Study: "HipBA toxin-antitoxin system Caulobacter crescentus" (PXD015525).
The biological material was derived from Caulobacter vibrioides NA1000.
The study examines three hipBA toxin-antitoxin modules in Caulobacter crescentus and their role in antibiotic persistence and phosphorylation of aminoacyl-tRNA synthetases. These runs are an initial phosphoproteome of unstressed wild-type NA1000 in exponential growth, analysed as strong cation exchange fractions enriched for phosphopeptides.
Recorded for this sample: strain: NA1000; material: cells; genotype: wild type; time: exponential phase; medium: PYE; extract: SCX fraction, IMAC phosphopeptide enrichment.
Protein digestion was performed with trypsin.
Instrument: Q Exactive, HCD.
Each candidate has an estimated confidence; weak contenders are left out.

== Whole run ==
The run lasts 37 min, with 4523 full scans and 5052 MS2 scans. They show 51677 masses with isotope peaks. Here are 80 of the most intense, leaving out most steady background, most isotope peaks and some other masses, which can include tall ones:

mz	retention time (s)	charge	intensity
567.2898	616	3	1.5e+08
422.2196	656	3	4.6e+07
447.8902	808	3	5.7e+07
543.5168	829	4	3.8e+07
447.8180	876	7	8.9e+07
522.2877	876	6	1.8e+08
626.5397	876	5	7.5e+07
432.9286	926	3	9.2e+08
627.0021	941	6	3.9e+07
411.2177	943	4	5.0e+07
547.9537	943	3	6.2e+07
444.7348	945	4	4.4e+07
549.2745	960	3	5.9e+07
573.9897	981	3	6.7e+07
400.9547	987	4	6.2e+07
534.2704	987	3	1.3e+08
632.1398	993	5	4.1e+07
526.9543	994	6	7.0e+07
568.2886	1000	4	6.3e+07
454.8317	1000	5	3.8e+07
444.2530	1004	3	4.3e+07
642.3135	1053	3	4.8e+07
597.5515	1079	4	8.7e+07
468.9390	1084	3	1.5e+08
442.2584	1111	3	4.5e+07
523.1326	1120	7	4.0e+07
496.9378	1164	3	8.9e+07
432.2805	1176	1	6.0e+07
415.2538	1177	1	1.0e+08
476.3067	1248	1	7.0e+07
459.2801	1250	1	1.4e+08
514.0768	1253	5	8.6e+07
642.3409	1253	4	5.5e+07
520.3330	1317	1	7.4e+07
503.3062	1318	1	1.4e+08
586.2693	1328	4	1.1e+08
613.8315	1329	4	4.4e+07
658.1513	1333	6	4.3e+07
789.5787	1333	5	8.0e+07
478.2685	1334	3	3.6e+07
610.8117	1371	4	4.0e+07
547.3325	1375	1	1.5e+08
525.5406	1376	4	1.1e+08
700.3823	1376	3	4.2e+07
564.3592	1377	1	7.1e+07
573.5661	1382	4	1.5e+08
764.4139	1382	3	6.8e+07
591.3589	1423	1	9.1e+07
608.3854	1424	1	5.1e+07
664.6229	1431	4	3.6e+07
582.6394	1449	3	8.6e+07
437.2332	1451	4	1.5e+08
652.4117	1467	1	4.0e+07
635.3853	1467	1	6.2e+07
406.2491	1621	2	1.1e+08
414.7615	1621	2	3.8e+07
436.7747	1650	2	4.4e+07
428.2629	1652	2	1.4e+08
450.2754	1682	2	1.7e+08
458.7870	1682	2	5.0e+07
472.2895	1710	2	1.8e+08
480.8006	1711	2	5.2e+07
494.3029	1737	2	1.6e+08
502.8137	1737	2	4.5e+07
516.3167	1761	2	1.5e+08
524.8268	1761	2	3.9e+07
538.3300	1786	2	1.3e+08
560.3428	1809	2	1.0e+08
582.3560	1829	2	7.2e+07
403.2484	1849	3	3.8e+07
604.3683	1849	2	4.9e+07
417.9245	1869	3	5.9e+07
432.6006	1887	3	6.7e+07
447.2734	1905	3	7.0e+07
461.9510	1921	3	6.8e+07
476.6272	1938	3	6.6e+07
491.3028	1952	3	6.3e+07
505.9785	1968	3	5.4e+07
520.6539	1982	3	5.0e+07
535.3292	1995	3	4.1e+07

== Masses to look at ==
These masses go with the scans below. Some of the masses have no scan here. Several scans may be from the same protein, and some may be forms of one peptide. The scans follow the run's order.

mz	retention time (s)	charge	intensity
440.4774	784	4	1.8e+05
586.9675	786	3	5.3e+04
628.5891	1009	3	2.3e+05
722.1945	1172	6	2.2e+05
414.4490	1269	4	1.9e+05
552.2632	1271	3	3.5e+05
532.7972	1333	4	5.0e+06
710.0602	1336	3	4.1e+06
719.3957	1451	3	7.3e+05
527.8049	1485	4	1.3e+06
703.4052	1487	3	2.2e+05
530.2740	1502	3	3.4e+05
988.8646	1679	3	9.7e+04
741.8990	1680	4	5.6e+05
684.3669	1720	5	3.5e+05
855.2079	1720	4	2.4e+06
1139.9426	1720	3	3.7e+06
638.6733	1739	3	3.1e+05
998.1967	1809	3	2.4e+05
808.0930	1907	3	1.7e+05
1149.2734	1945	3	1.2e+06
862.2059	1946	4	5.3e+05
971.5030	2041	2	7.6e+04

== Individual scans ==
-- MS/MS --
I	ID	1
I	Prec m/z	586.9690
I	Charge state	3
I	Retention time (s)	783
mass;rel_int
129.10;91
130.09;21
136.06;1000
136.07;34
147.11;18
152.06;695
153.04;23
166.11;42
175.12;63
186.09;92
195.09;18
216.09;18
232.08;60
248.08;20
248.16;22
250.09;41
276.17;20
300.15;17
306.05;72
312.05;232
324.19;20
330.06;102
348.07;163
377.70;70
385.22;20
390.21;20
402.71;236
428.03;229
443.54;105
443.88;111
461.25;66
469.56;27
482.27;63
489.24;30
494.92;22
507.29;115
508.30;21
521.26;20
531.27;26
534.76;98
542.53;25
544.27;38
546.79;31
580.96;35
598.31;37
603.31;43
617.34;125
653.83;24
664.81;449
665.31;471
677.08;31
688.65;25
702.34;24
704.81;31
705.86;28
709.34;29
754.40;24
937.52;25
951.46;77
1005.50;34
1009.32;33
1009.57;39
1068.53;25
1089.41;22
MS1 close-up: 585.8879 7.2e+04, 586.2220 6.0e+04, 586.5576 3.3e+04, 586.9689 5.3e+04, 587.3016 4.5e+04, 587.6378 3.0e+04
Leading candidate: [Gln->pyro-Glu]-QIVETHGGTVHAENRK
P(correct): 90%
Protein: histidine kinase (chvG, A0A0H3C4S8)
Assignments: y1-H2O 129.10; y1-NH3 130.09; y1 147.11; b3 324.19; y6^2 377.70; parent-H2O^3 580.96; y11^2 603.31; y5 617.34; y12^2 653.83; y13-H2O^2 709.34; y6 754.40; b10 1005.50

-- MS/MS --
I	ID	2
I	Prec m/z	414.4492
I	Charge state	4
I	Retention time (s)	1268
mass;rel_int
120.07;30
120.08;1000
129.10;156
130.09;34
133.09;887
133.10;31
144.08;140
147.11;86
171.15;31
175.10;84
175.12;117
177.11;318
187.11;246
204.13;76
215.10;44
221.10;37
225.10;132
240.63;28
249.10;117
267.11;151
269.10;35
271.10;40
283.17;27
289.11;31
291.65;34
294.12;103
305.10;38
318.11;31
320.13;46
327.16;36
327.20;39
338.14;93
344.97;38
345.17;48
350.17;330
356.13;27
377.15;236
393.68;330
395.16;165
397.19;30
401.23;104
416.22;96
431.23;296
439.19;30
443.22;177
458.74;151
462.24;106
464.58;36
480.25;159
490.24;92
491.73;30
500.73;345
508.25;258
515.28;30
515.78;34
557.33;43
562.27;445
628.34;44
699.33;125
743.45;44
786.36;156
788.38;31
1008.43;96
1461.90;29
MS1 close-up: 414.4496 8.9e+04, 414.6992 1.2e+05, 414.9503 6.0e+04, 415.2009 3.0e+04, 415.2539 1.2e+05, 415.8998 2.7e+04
Leading candidate: EHAGLFDVSHMGQAR
P(correct): 99%
Protein: aminomethyltransferase (gcvT, A0A0H3CD57)
Assignments: imm. F 120.08; y1 175.12; internal VS 187.11; internal DV 215.10; internal SH 225.10; b2-H2O 249.10; b2 267.11; internal HM 269.10; b3-H2O 320.13; b3 338.14; y6^2 350.17; internal SHM 356.13; b4-H2O 377.15; y7^2 393.68; b4 395.16; y4 431.23; internal DVSH 439.19; y8^2 443.22; a5 480.25; b5-H2O 490.24; y9-H2O^2 491.73; y9^2 500.73; b5 508.25; y5 562.27; y6 699.33; y7 786.36

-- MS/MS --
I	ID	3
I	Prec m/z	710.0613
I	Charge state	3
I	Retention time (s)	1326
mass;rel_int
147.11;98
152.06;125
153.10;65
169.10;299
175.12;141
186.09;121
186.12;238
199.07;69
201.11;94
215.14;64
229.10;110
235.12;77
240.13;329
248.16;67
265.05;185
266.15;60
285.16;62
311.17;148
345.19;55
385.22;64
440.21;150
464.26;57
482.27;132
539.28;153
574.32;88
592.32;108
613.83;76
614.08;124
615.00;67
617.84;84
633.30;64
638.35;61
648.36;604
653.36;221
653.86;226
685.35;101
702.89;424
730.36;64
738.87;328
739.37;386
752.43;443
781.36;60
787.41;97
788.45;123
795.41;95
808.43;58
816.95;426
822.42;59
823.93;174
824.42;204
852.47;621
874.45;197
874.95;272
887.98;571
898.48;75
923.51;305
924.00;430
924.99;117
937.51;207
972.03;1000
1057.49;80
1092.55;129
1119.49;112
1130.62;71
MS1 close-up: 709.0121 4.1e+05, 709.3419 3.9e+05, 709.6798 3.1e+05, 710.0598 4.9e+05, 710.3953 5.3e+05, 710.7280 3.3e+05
Leading candidate: GKPAAAEVVASPFVPNRYVR
P(correct): 99%
Protein: aminomethyltransferase (gcvT, A0A0H3CD57)
Assignments: b2-NH3 169.10; y1 175.12; b2 186.12; b6-NH3^2 240.13; b3-NH3 266.15; internal VPN 311.17; internal PAAAE 440.21; internal PAAAEV 539.28; y9^2 574.32; y10^2 617.84; y18^3 648.36; y11^2 653.36; b14-H2O^2 653.86; y12^2 702.89; y13^2 752.43; y14-NH3^2 808.43; y14^2 816.95; y15^2 852.47; y16^2 887.98; y17^2 923.51; y17^2+i 924.00; y18^2 972.03; y9-NH3 1130.62

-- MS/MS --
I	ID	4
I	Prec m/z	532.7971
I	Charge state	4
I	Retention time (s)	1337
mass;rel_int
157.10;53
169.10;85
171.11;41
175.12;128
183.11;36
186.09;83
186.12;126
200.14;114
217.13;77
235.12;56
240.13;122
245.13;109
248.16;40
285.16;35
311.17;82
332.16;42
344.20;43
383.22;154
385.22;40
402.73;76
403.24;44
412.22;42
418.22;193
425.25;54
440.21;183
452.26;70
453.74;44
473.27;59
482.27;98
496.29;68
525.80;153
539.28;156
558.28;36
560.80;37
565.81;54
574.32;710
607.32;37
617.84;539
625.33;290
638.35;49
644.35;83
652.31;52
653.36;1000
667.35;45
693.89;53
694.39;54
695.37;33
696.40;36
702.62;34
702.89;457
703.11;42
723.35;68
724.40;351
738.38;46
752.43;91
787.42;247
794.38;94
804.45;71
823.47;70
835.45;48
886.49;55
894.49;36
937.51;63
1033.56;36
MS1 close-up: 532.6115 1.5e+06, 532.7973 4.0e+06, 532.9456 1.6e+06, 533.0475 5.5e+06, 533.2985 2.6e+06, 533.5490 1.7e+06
Same neutral mass as scan 3, in a different charge state and at about the same time. The peaks in common include scan 3's b2, y1, y9^2, y10^2, y11^2, y12^2 and y13^2.
Leading candidate: GKPAAAEVVASPFVPNRYVR
P(correct): 99%
Protein: aminomethyltransferase (gcvT, A0A0H3CD57)
Assignments: b2-NH3 169.10; internal VA 171.11; y1 175.12; b2 186.12; internal PF-CO 217.13; b6-NH3^2 240.13; internal PF 245.13; internal VPN 311.17; internal SPF 332.16; internal PFV 344.20; y9^3 383.22; y6^2 402.73; b5 425.25; internal PAAAE 440.21; y7^2 452.26; b6 496.29; y8^2 525.80; internal PAAAEV 539.28; y9-NH3^2 565.81; y9^2 574.32; b7-H2O 607.32; y10^2 617.84; b7 625.33; y11-H2O^2 644.35; y11^2 653.36; y12-H2O^2 693.89; y12-H2O^2+i 694.39; a8 696.40; y12^2 702.89; b8 724.40; y13^2 752.43; y6-NH3 787.42; y6 804.45; b9 823.47; y7-NH3 886.49; y8-NH3 1033.56

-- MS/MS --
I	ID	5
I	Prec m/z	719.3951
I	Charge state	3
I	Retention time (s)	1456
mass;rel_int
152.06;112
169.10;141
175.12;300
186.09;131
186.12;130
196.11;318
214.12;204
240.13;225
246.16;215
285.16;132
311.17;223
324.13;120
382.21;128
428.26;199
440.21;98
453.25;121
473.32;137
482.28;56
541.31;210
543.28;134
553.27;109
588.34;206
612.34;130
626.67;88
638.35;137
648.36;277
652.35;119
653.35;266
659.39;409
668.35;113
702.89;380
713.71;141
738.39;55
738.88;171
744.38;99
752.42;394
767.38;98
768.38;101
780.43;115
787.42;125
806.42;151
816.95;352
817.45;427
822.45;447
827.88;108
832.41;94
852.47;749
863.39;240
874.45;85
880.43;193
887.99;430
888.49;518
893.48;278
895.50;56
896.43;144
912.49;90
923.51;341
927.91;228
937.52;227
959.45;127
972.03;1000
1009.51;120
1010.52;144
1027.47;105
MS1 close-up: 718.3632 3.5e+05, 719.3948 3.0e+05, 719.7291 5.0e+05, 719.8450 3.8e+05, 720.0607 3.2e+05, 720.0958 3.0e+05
Relative to scan 3, the neutral mass is about 28.00 Da heavier. Shared peaks include that scan's y12^2, y13^2, y14^2, y15^2, y16^2, y17^2, y18^2 and y18^3. Shifted by that mass: scan 3's b2 to 214.12.
Leading candidate: [Formyl]-GKPAAAEVVASPFVPNRYVR
P(correct): 65%
Competing matches: GK[Formyl]PAAAEVVASPFVPNRYVR, 20%
Protein: aminomethyltransferase (gcvT, A0A0H3CD57)
Assignments under the best match: internal PA 169.10; y1 175.12; a2 186.12; b2-H2O 196.11; b2 214.12; internal PAA 240.13; b3 311.17; b4 382.21; internal PAAAE 440.21; b5 453.25; y18^3 648.36; y11^2 653.35; b14-NH3^2 668.35; y12^2 702.89; parent-NH3^3 713.71; y13^2 752.42; y6-NH3 787.42; y14^2 816.95; y14^2+i 817.45; y15^2 852.47; y16^2 887.99; y16^2+i 888.49; y17^2 923.51; y18^2 972.03

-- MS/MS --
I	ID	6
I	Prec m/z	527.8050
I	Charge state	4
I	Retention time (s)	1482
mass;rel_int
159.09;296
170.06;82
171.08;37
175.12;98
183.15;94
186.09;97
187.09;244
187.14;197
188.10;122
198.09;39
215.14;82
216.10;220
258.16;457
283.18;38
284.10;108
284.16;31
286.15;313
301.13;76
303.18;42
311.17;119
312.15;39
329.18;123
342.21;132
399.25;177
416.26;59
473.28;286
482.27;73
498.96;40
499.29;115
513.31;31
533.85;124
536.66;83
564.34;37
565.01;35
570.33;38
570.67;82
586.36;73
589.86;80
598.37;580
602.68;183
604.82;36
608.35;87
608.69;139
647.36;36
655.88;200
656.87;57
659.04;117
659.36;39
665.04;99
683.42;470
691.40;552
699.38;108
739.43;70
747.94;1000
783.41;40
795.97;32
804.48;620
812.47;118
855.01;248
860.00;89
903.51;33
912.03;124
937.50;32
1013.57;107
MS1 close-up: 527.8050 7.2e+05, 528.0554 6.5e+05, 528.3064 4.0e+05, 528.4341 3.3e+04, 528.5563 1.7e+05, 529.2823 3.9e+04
Leading candidate: VWNTLLADERVKPIGLGAR
P(correct): 99%
Protein: aminomethyltransferase (gcvT, A0A0H3CD57)
Assignments: imm. W 159.09; y1 175.12; internal TL-CO 187.14; internal NT-CO 188.10; internal NT-H2O 198.09; internal TL 215.14; internal NT 216.10; a2 258.16; b2 286.15; internal WN 301.13; y3 303.18; internal NTL-H2O 311.17; internal NTL 329.18; y7^2 342.21; y11^3 399.25; y4 416.26; y5 473.28; y14^3 498.96; internal ERVK 513.31; y10^2 533.85; y15^3 536.66; y16^3 570.33; y6 586.36; y11-NH3^2 589.86; y11^2 598.37; b16^3 602.68; y17^3 608.35; y17^3+i 608.69; y12-NH3^2 647.36; y12^2 655.88; y7 683.42; y13^2 691.40; y14-NH3^2 739.43; y14^2 747.94; y15-NH3^2 795.97; y15^2 804.48; y16^2 855.01; b16^2 903.51; y17^2 912.03

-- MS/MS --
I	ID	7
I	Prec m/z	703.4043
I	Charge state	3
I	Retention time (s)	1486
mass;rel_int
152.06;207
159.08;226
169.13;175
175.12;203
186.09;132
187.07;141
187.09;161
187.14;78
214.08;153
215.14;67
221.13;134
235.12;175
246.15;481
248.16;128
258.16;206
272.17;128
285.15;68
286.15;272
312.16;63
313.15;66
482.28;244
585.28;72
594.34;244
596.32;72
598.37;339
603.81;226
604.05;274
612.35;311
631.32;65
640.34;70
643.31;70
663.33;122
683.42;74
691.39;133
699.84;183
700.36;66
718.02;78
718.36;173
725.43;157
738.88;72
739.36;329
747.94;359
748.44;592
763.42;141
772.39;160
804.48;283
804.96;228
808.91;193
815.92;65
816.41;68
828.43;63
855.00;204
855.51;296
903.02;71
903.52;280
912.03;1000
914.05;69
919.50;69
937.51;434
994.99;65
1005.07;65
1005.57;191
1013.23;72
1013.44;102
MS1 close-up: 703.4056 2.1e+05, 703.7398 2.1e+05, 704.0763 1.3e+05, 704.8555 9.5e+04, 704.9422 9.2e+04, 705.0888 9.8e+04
The same neutral mass as scan 6, at another charge and at about the same time. Shared peaks include scan 6's y1, y7, y11^2, y13^2, y14^2, y15^2, y16^2 and y17^2.
Leading candidate: VWNTLLADERVKPIGLGAR
P(correct): 99%
Protein: aminomethyltransferase (gcvT, A0A0H3CD57)
Assignments: y1 175.12; y2 246.15; a2 258.16; b2 286.15; b5-H2O 596.32; y11^2 598.37; b11-H2O^2 640.34; y7 683.42; y13^2 691.39; y14^2 747.94; y14^2+i 748.44; y15^2 804.48; y16^2 855.00; y17-H2O^2 903.02; b16^2 903.52; y17^2 912.03; y18^2 1005.07

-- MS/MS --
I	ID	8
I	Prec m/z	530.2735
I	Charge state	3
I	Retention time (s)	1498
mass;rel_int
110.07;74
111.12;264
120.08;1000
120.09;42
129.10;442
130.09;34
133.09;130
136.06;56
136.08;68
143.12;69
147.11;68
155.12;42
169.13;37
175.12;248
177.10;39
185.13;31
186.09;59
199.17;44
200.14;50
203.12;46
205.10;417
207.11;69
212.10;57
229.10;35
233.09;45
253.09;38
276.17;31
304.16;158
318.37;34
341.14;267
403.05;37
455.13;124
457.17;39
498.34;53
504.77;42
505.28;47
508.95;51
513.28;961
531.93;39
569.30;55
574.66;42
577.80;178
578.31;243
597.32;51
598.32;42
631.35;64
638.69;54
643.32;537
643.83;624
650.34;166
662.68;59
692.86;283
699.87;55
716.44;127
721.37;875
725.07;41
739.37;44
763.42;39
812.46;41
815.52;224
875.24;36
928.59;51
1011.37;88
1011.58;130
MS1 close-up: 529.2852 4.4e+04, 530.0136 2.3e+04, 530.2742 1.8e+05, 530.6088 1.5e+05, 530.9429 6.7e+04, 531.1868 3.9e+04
Leading candidate: FGVMEPNISPWRR
P(correct): 99%
Protein: phospholipase C (CCNA_03126, A0A0H3CCF7)
Assignments: imm. F 120.08; y1 175.12; a2 177.10; b2 205.10; internal PN 212.10; a3 276.17; b3 304.16; y8-NH3^2 504.77; y8^2 513.28; y9^2 577.80; y9^2+i 578.31; y4-NH3 597.32; y10^2 643.32; y10^2+i 643.83; y11^2 692.86; y12^2 721.37

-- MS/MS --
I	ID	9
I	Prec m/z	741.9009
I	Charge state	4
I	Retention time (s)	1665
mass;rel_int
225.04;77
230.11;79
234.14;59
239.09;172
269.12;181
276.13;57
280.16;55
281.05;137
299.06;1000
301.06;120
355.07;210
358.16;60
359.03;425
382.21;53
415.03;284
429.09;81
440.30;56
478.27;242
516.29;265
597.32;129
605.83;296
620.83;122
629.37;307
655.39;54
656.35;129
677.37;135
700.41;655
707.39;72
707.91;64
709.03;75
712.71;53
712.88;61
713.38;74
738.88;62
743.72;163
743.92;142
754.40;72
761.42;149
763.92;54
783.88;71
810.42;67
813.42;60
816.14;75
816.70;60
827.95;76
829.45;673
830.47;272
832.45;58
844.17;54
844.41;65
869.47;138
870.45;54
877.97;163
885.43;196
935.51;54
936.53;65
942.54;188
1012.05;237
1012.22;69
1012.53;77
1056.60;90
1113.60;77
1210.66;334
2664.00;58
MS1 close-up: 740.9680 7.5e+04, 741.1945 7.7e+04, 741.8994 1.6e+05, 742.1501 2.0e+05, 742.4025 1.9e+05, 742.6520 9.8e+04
Leading candidate: GRILKDEAIDELATQTPGNLEALNNLR
P(correct): 90%
Protein: Ribonuclease D (rnd, A0A0H3CAA2)
Assignments: internal TQ 230.11; internal PGN 269.12; internal IDE 358.16; internal PGNL 382.21; b4 440.30; y4 516.29; y11-NH3^2 597.32; y11^2 605.83; b11^2 620.83; y5 629.37; y12^2 656.35; b12^2 677.37; y6 700.41; b20^3 712.71; b13^2 712.88; b13^2+i 713.38; b14-H2O^2 754.40; y7 829.45; b16-NH3^2 869.47; b16^2 877.97; y8 942.54; y10 1113.60; y11 1210.66

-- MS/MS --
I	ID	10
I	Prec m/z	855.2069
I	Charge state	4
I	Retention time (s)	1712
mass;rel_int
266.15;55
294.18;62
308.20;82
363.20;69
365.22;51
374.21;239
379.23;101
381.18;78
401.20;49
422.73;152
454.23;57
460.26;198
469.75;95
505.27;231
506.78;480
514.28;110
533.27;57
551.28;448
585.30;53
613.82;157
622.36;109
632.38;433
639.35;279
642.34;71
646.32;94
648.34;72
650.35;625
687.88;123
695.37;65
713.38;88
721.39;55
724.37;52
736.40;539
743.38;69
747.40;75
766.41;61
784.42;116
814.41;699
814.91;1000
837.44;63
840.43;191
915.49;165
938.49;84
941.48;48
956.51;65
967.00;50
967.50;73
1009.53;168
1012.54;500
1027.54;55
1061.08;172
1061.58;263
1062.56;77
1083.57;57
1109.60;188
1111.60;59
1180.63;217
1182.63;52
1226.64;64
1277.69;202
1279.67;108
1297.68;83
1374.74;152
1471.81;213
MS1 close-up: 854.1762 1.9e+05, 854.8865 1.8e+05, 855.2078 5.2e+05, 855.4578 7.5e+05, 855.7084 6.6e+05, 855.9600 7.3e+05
Leading candidate: TLADLQAAATAQAAPPLAGDVPPPPAPPADPAVAFK
P(correct): 99%
Protein: Cell division coordinator CpoB (ybgF, A0A0H3CBB8)
Assignments: internal APP 266.15; y2 294.18; internal PPL 308.20; internal PPPA 363.20; y3 365.22; y7^2 374.21; internal APPL 379.23; internal PPAD 381.18; b4 401.20; internal PLAGD 454.23; internal PPPPA 460.26; y10^2 506.78; internal PPLAGD 551.28; y6 632.38; y13^2 639.35; b6 642.34; y14^2 687.88; b7-H2O 695.37; b7 713.38; y15^2 736.40; y7 747.40; b8-H2O 766.41; b8 784.42; b9-H2O 837.44; y9 915.49; b10-H2O 938.49; b10 956.51; b11-H2O 1009.53; y10 1012.54; b11 1027.54; y22^2 1061.08; y22^2+i 1061.58; y11 1083.57; y12 1180.63; b13 1226.64; y13 1277.69; b14-H2O 1279.67; b14 1297.68; y14 1374.74; y15 1471.81

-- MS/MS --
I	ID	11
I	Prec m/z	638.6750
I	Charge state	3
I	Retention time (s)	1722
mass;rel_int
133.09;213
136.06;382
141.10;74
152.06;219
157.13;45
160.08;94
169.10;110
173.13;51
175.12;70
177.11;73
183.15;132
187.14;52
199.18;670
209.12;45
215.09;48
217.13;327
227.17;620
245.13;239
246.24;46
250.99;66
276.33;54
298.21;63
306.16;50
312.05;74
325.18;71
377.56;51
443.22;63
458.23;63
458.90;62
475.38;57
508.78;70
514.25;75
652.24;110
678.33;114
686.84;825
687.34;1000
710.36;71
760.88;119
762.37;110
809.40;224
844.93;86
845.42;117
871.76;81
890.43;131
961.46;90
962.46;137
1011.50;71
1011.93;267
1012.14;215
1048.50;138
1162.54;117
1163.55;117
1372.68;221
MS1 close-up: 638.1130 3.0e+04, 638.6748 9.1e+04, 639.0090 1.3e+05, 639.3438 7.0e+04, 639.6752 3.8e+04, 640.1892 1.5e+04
Leading candidate: LLAPFPLNSAQTFAHMR
P(correct): 99%
Protein: phospholipase C (CCNA_03126, A0A0H3CCF7)
Assignments: y1 175.12; a2 199.18; b2 227.17; b3 298.21; y2 306.16; y3 443.22; y4 514.25; y12-NH3^2 678.33; y12^2 686.84; y12^2+i 687.34; y6 762.37; y7 890.43; y8 961.46; y9 1048.50; y10 1162.54; y12 1372.68

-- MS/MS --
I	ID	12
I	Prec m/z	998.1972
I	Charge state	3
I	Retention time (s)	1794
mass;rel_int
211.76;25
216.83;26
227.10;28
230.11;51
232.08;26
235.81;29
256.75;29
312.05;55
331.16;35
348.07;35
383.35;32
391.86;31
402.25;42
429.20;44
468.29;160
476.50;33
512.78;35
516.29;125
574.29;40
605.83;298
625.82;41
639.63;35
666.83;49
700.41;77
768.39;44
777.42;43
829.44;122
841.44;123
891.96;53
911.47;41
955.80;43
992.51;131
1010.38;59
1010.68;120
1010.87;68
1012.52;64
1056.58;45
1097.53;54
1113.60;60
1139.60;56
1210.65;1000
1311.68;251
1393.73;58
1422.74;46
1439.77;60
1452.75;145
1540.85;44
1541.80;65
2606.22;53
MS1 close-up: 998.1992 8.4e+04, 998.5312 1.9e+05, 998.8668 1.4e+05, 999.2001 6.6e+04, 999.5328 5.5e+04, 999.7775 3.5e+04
Leading candidate: [Formyl]-GRILKDEAIDELATQTPGNLEALNNLR
P(correct): 35%
Protein: Ribonuclease D (rnd, A0A0H3CAA2), if the peptide is right
Assignments: internal TQ 230.11; internal TQT 331.16; y3 402.25; internal DEAI 429.20; b4 468.29; y4 516.29; y11^2 605.83; b11-H2O^2 625.82; y6 700.41; b14-H2O^2 768.39; b14^2 777.42; y7 829.44; b15^2 841.44; b16^2 891.96; parent-NH3^3 992.51; y9 1056.58; y10 1113.60; b10 1139.60; y11 1210.65; y12 1311.68; y13-NH3 1422.74; y13 1439.77; b13 1452.75

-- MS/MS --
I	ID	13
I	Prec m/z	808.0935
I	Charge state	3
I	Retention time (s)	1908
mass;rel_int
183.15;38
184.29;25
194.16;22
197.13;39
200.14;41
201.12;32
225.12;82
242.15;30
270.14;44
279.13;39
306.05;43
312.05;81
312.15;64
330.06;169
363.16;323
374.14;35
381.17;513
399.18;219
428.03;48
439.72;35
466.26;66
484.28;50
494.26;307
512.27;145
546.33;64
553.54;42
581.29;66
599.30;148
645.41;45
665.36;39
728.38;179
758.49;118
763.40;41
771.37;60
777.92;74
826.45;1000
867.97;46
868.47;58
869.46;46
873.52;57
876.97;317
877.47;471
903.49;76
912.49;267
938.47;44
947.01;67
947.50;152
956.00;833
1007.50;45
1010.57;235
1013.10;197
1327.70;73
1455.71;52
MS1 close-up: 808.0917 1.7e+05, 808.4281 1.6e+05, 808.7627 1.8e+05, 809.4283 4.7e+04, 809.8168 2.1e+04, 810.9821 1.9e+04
Leading candidate: [Gln->pyro-Glu]-QLSSLSATPVGASMVHDLVAATRK
P(correct): 99%
Protein: Uncharacterized protein (CCNA_03941, A0A0H3IZC6)
Assignments: a2 197.13; internal LS 201.12; b2 225.12; internal VAA 242.15; internal ATP 270.14; b3 312.15; b4-H2O 381.17; b4 399.18; a5 484.28; b5-H2O 494.26; b5 512.27; y5 546.33; b6-H2O 581.29; b6 599.30; y6 645.41; y14^2 728.38; y7 758.49; b8 771.37; y15^2 777.92; y16^2 826.45; y17-H2O^2 867.97; y17-H2O^2+i 868.47; y8 873.52; y17^2 876.97; y17^2+i 877.47; y18-H2O^2 903.49; y18^2 912.49; y19-H2O^2 947.01; y19-NH3^2 947.50; y19^2 956.00; b11-NH3 1007.50; y9 1010.57; y12 1327.70

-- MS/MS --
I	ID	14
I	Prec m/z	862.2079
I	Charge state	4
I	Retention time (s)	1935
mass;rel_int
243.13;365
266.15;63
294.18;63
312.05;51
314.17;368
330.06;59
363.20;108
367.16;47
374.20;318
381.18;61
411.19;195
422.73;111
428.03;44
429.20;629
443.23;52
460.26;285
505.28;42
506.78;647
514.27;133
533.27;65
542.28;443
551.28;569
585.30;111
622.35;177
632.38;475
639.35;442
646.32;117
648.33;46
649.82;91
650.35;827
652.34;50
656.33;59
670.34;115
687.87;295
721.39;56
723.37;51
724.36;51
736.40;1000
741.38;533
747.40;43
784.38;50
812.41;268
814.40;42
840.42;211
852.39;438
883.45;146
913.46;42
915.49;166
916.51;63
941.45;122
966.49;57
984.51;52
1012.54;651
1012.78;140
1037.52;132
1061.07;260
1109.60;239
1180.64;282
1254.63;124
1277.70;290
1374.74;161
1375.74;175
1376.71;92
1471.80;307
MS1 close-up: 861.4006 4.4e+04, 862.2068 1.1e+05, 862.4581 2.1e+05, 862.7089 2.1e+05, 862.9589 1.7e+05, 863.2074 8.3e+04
Compared with scan 10, the neutral mass is about 28.00 Da heavier. Recurring here: scan 10's y12, y13, y13^2, y14, y14^2, y15, y15^2 and y22^2. Moved by the same mass: that scan's b4 to 429.20, b6 to 670.34, b7 to 741.38, b8 to 812.41, b13 to 1254.63.
Leading candidate: [Formyl]-TLADLQAAATAQAAPPLAGDVPPPPAPPADPAVAFK
P(correct): 85%
Protein: Cell division coordinator CpoB (ybgF, A0A0H3CBB8)
Assignments: b2 243.13; internal APP 266.15; y2 294.18; b3 314.17; internal PPPA 363.20; y7^2 374.20; internal PPAD 381.18; b4-H2O 411.19; b4 429.20; internal PPPPA 460.26; y10^2 506.78; b5 542.28; internal PPLAGD 551.28; y6 632.38; y13^2 639.35; b6 670.34; y14^2 687.87; b7-H2O 723.37; b7-NH3 724.36; y15^2 736.40; b7 741.38; y7 747.40; b8 812.41; b9 883.45; y9 915.49; b10-H2O 966.49; y10 1012.54; b11-H2O 1037.52; y22^2 1061.07; y12 1180.64; b13 1254.63; y13 1277.70; y14 1374.74; y14+i 1375.74; y15 1471.80

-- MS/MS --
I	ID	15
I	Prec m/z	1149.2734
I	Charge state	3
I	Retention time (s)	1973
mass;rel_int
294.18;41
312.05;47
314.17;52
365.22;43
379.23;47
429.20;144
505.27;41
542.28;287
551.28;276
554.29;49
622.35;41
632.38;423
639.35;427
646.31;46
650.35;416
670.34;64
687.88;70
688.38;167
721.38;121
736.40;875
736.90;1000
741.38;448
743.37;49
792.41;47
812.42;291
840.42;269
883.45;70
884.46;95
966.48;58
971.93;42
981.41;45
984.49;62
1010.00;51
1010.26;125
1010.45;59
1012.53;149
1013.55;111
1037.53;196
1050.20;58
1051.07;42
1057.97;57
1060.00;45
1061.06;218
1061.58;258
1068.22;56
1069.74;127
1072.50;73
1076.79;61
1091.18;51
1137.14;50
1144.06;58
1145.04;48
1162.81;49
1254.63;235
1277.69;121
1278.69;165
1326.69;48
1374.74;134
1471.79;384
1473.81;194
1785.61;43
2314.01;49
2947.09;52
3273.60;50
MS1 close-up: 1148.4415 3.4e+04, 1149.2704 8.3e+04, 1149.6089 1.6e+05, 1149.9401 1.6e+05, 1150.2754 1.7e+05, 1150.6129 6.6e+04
Leading candidate: [Formyl]-TLADLQAAATAQAAPPLAGDVPPPPAPPADPAVAFK
P(correct): 40%
Protein: Cell division coordinator CpoB (ybgF, A0A0H3CBB8), if the peptide is right
Assignments: y2 294.18; b3 314.17; y3 365.22; internal APPL 379.23; b4 429.20; b5 542.28; internal PPLAGD 551.28; y6 632.38; y13^2 639.35; b6 670.34; y14^2 687.88; y15^2 736.40; y15^2+i 736.90; b7 741.38; b8 812.42; b9 883.45; b10-H2O 966.48; b10 984.49; y10 1012.53; b11-H2O 1037.53; y22^2 1061.06; b13 1254.63; y13 1277.69; y13+i 1278.69; y14 1374.74; y15 1471.79

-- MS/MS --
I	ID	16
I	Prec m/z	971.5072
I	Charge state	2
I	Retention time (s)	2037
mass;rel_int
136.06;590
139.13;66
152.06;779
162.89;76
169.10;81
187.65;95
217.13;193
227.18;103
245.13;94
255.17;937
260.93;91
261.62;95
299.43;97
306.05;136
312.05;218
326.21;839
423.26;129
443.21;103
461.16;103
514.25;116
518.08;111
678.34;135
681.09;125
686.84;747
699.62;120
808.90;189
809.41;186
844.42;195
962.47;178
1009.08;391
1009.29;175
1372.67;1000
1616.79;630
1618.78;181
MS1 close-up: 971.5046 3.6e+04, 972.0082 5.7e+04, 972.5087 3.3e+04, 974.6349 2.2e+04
Leading candidate: [Formyl]-LLAPFPLNSAQTFAHMR
P(correct): 40%
Protein: phospholipase C (CCNA_03126, A0A0H3CCF7), if the peptide is right
Assignments: internal AP 169.10; internal PF-CO 217.13; a2 227.18; internal PF 245.13; b2 255.17; b3 326.21; b4 423.26; y3 443.21; y4 514.25; y12^2 686.84; y14^2 808.90; y15^2 844.42; y12 1372.67; y14 1616.79

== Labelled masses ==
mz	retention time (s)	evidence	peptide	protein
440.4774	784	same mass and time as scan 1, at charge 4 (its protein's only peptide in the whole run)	[Gln->pyro-Glu]-QIVETHGGTVHAENRK	chvG (rests on one peptide)
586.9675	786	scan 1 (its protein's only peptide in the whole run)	[Gln->pyro-Glu]-QIVETHGGTVHAENRK	chvG (rests on one peptide)
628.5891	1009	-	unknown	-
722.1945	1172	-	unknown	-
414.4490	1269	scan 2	EHAGLFDVSHMGQAR	gcvT
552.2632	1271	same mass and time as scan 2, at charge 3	EHAGLFDVSHMGQAR	gcvT
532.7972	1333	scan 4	GKPAAAEVVASPFVPNRYVR	gcvT
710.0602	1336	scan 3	GKPAAAEVVASPFVPNRYVR	gcvT
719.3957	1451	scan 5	[Formyl]-GKPAAAEVVASPFVPNRYVR (site uncertain)	gcvT
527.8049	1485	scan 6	VWNTLLADERVKPIGLGAR	gcvT
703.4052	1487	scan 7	VWNTLLADERVKPIGLGAR	gcvT
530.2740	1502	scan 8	FGVMEPNISPWRR	phospholipase C (A0A0H3CCF7)
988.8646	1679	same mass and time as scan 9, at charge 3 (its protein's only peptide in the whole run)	GRILKDEAIDELATQTPGNLEALNNLR	rnd (rests on one peptide)
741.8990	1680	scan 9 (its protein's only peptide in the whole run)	GRILKDEAIDELATQTPGNLEALNNLR	rnd (rests on one peptide)
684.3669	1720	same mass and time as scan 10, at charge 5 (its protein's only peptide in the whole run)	TLADLQAAATAQAAPPLAGDVPPPPAPPADPAVAFK	ybgF (rests on one peptide)
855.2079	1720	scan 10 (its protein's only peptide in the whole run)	TLADLQAAATAQAAPPLAGDVPPPPAPPADPAVAFK	ybgF (rests on one peptide)
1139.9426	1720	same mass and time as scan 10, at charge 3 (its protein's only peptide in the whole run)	TLADLQAAATAQAAPPLAGDVPPPPAPPADPAVAFK	ybgF (rests on one peptide)
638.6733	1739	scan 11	LLAPFPLNSAQTFAHMR	phospholipase C (A0A0H3CCF7)
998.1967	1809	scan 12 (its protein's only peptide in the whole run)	[Formyl]-GRILKDEAIDELATQTPGNLEALNNLR (only a guess)	rnd, if the peptide is right (rests on one peptide)
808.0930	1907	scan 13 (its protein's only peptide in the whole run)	[Gln->pyro-Glu]-QLSSLSATPVGASMVHDLVAATRK	Uncharacterized protein (A0A0H3IZC6) (rests on one peptide)
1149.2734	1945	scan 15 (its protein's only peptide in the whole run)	[Formyl]-TLADLQAAATAQAAPPLAGDVPPPPAPPADPAVAFK (only a guess)	ybgF, if the peptide is right (rests on one peptide)
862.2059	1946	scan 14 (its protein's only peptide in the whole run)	[Formyl]-TLADLQAAATAQAAPPLAGDVPPPPAPPADPAVAFK	ybgF (rests on one peptide)
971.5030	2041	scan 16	[Formyl]-LLAPFPLNSAQTFAHMR (only a guess)	phospholipase C (A0A0H3CCF7), if the peptide is right

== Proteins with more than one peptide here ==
- Scans 2, 3, 4, 5, 6 and 7: 3 peptides of aminomethyltransferase (gcvT, A0A0H3CD57). These scans cover residues 52-66, 214-232 and 354-373 of its 375 residues.
- Scans 8 and 11: 2 peptides of phospholipase C (CCNA_03126, A0A0H3CCF7). These scans cover residues 95-111 and 434-446 of its 686 residues. Scan 16 may belong here too.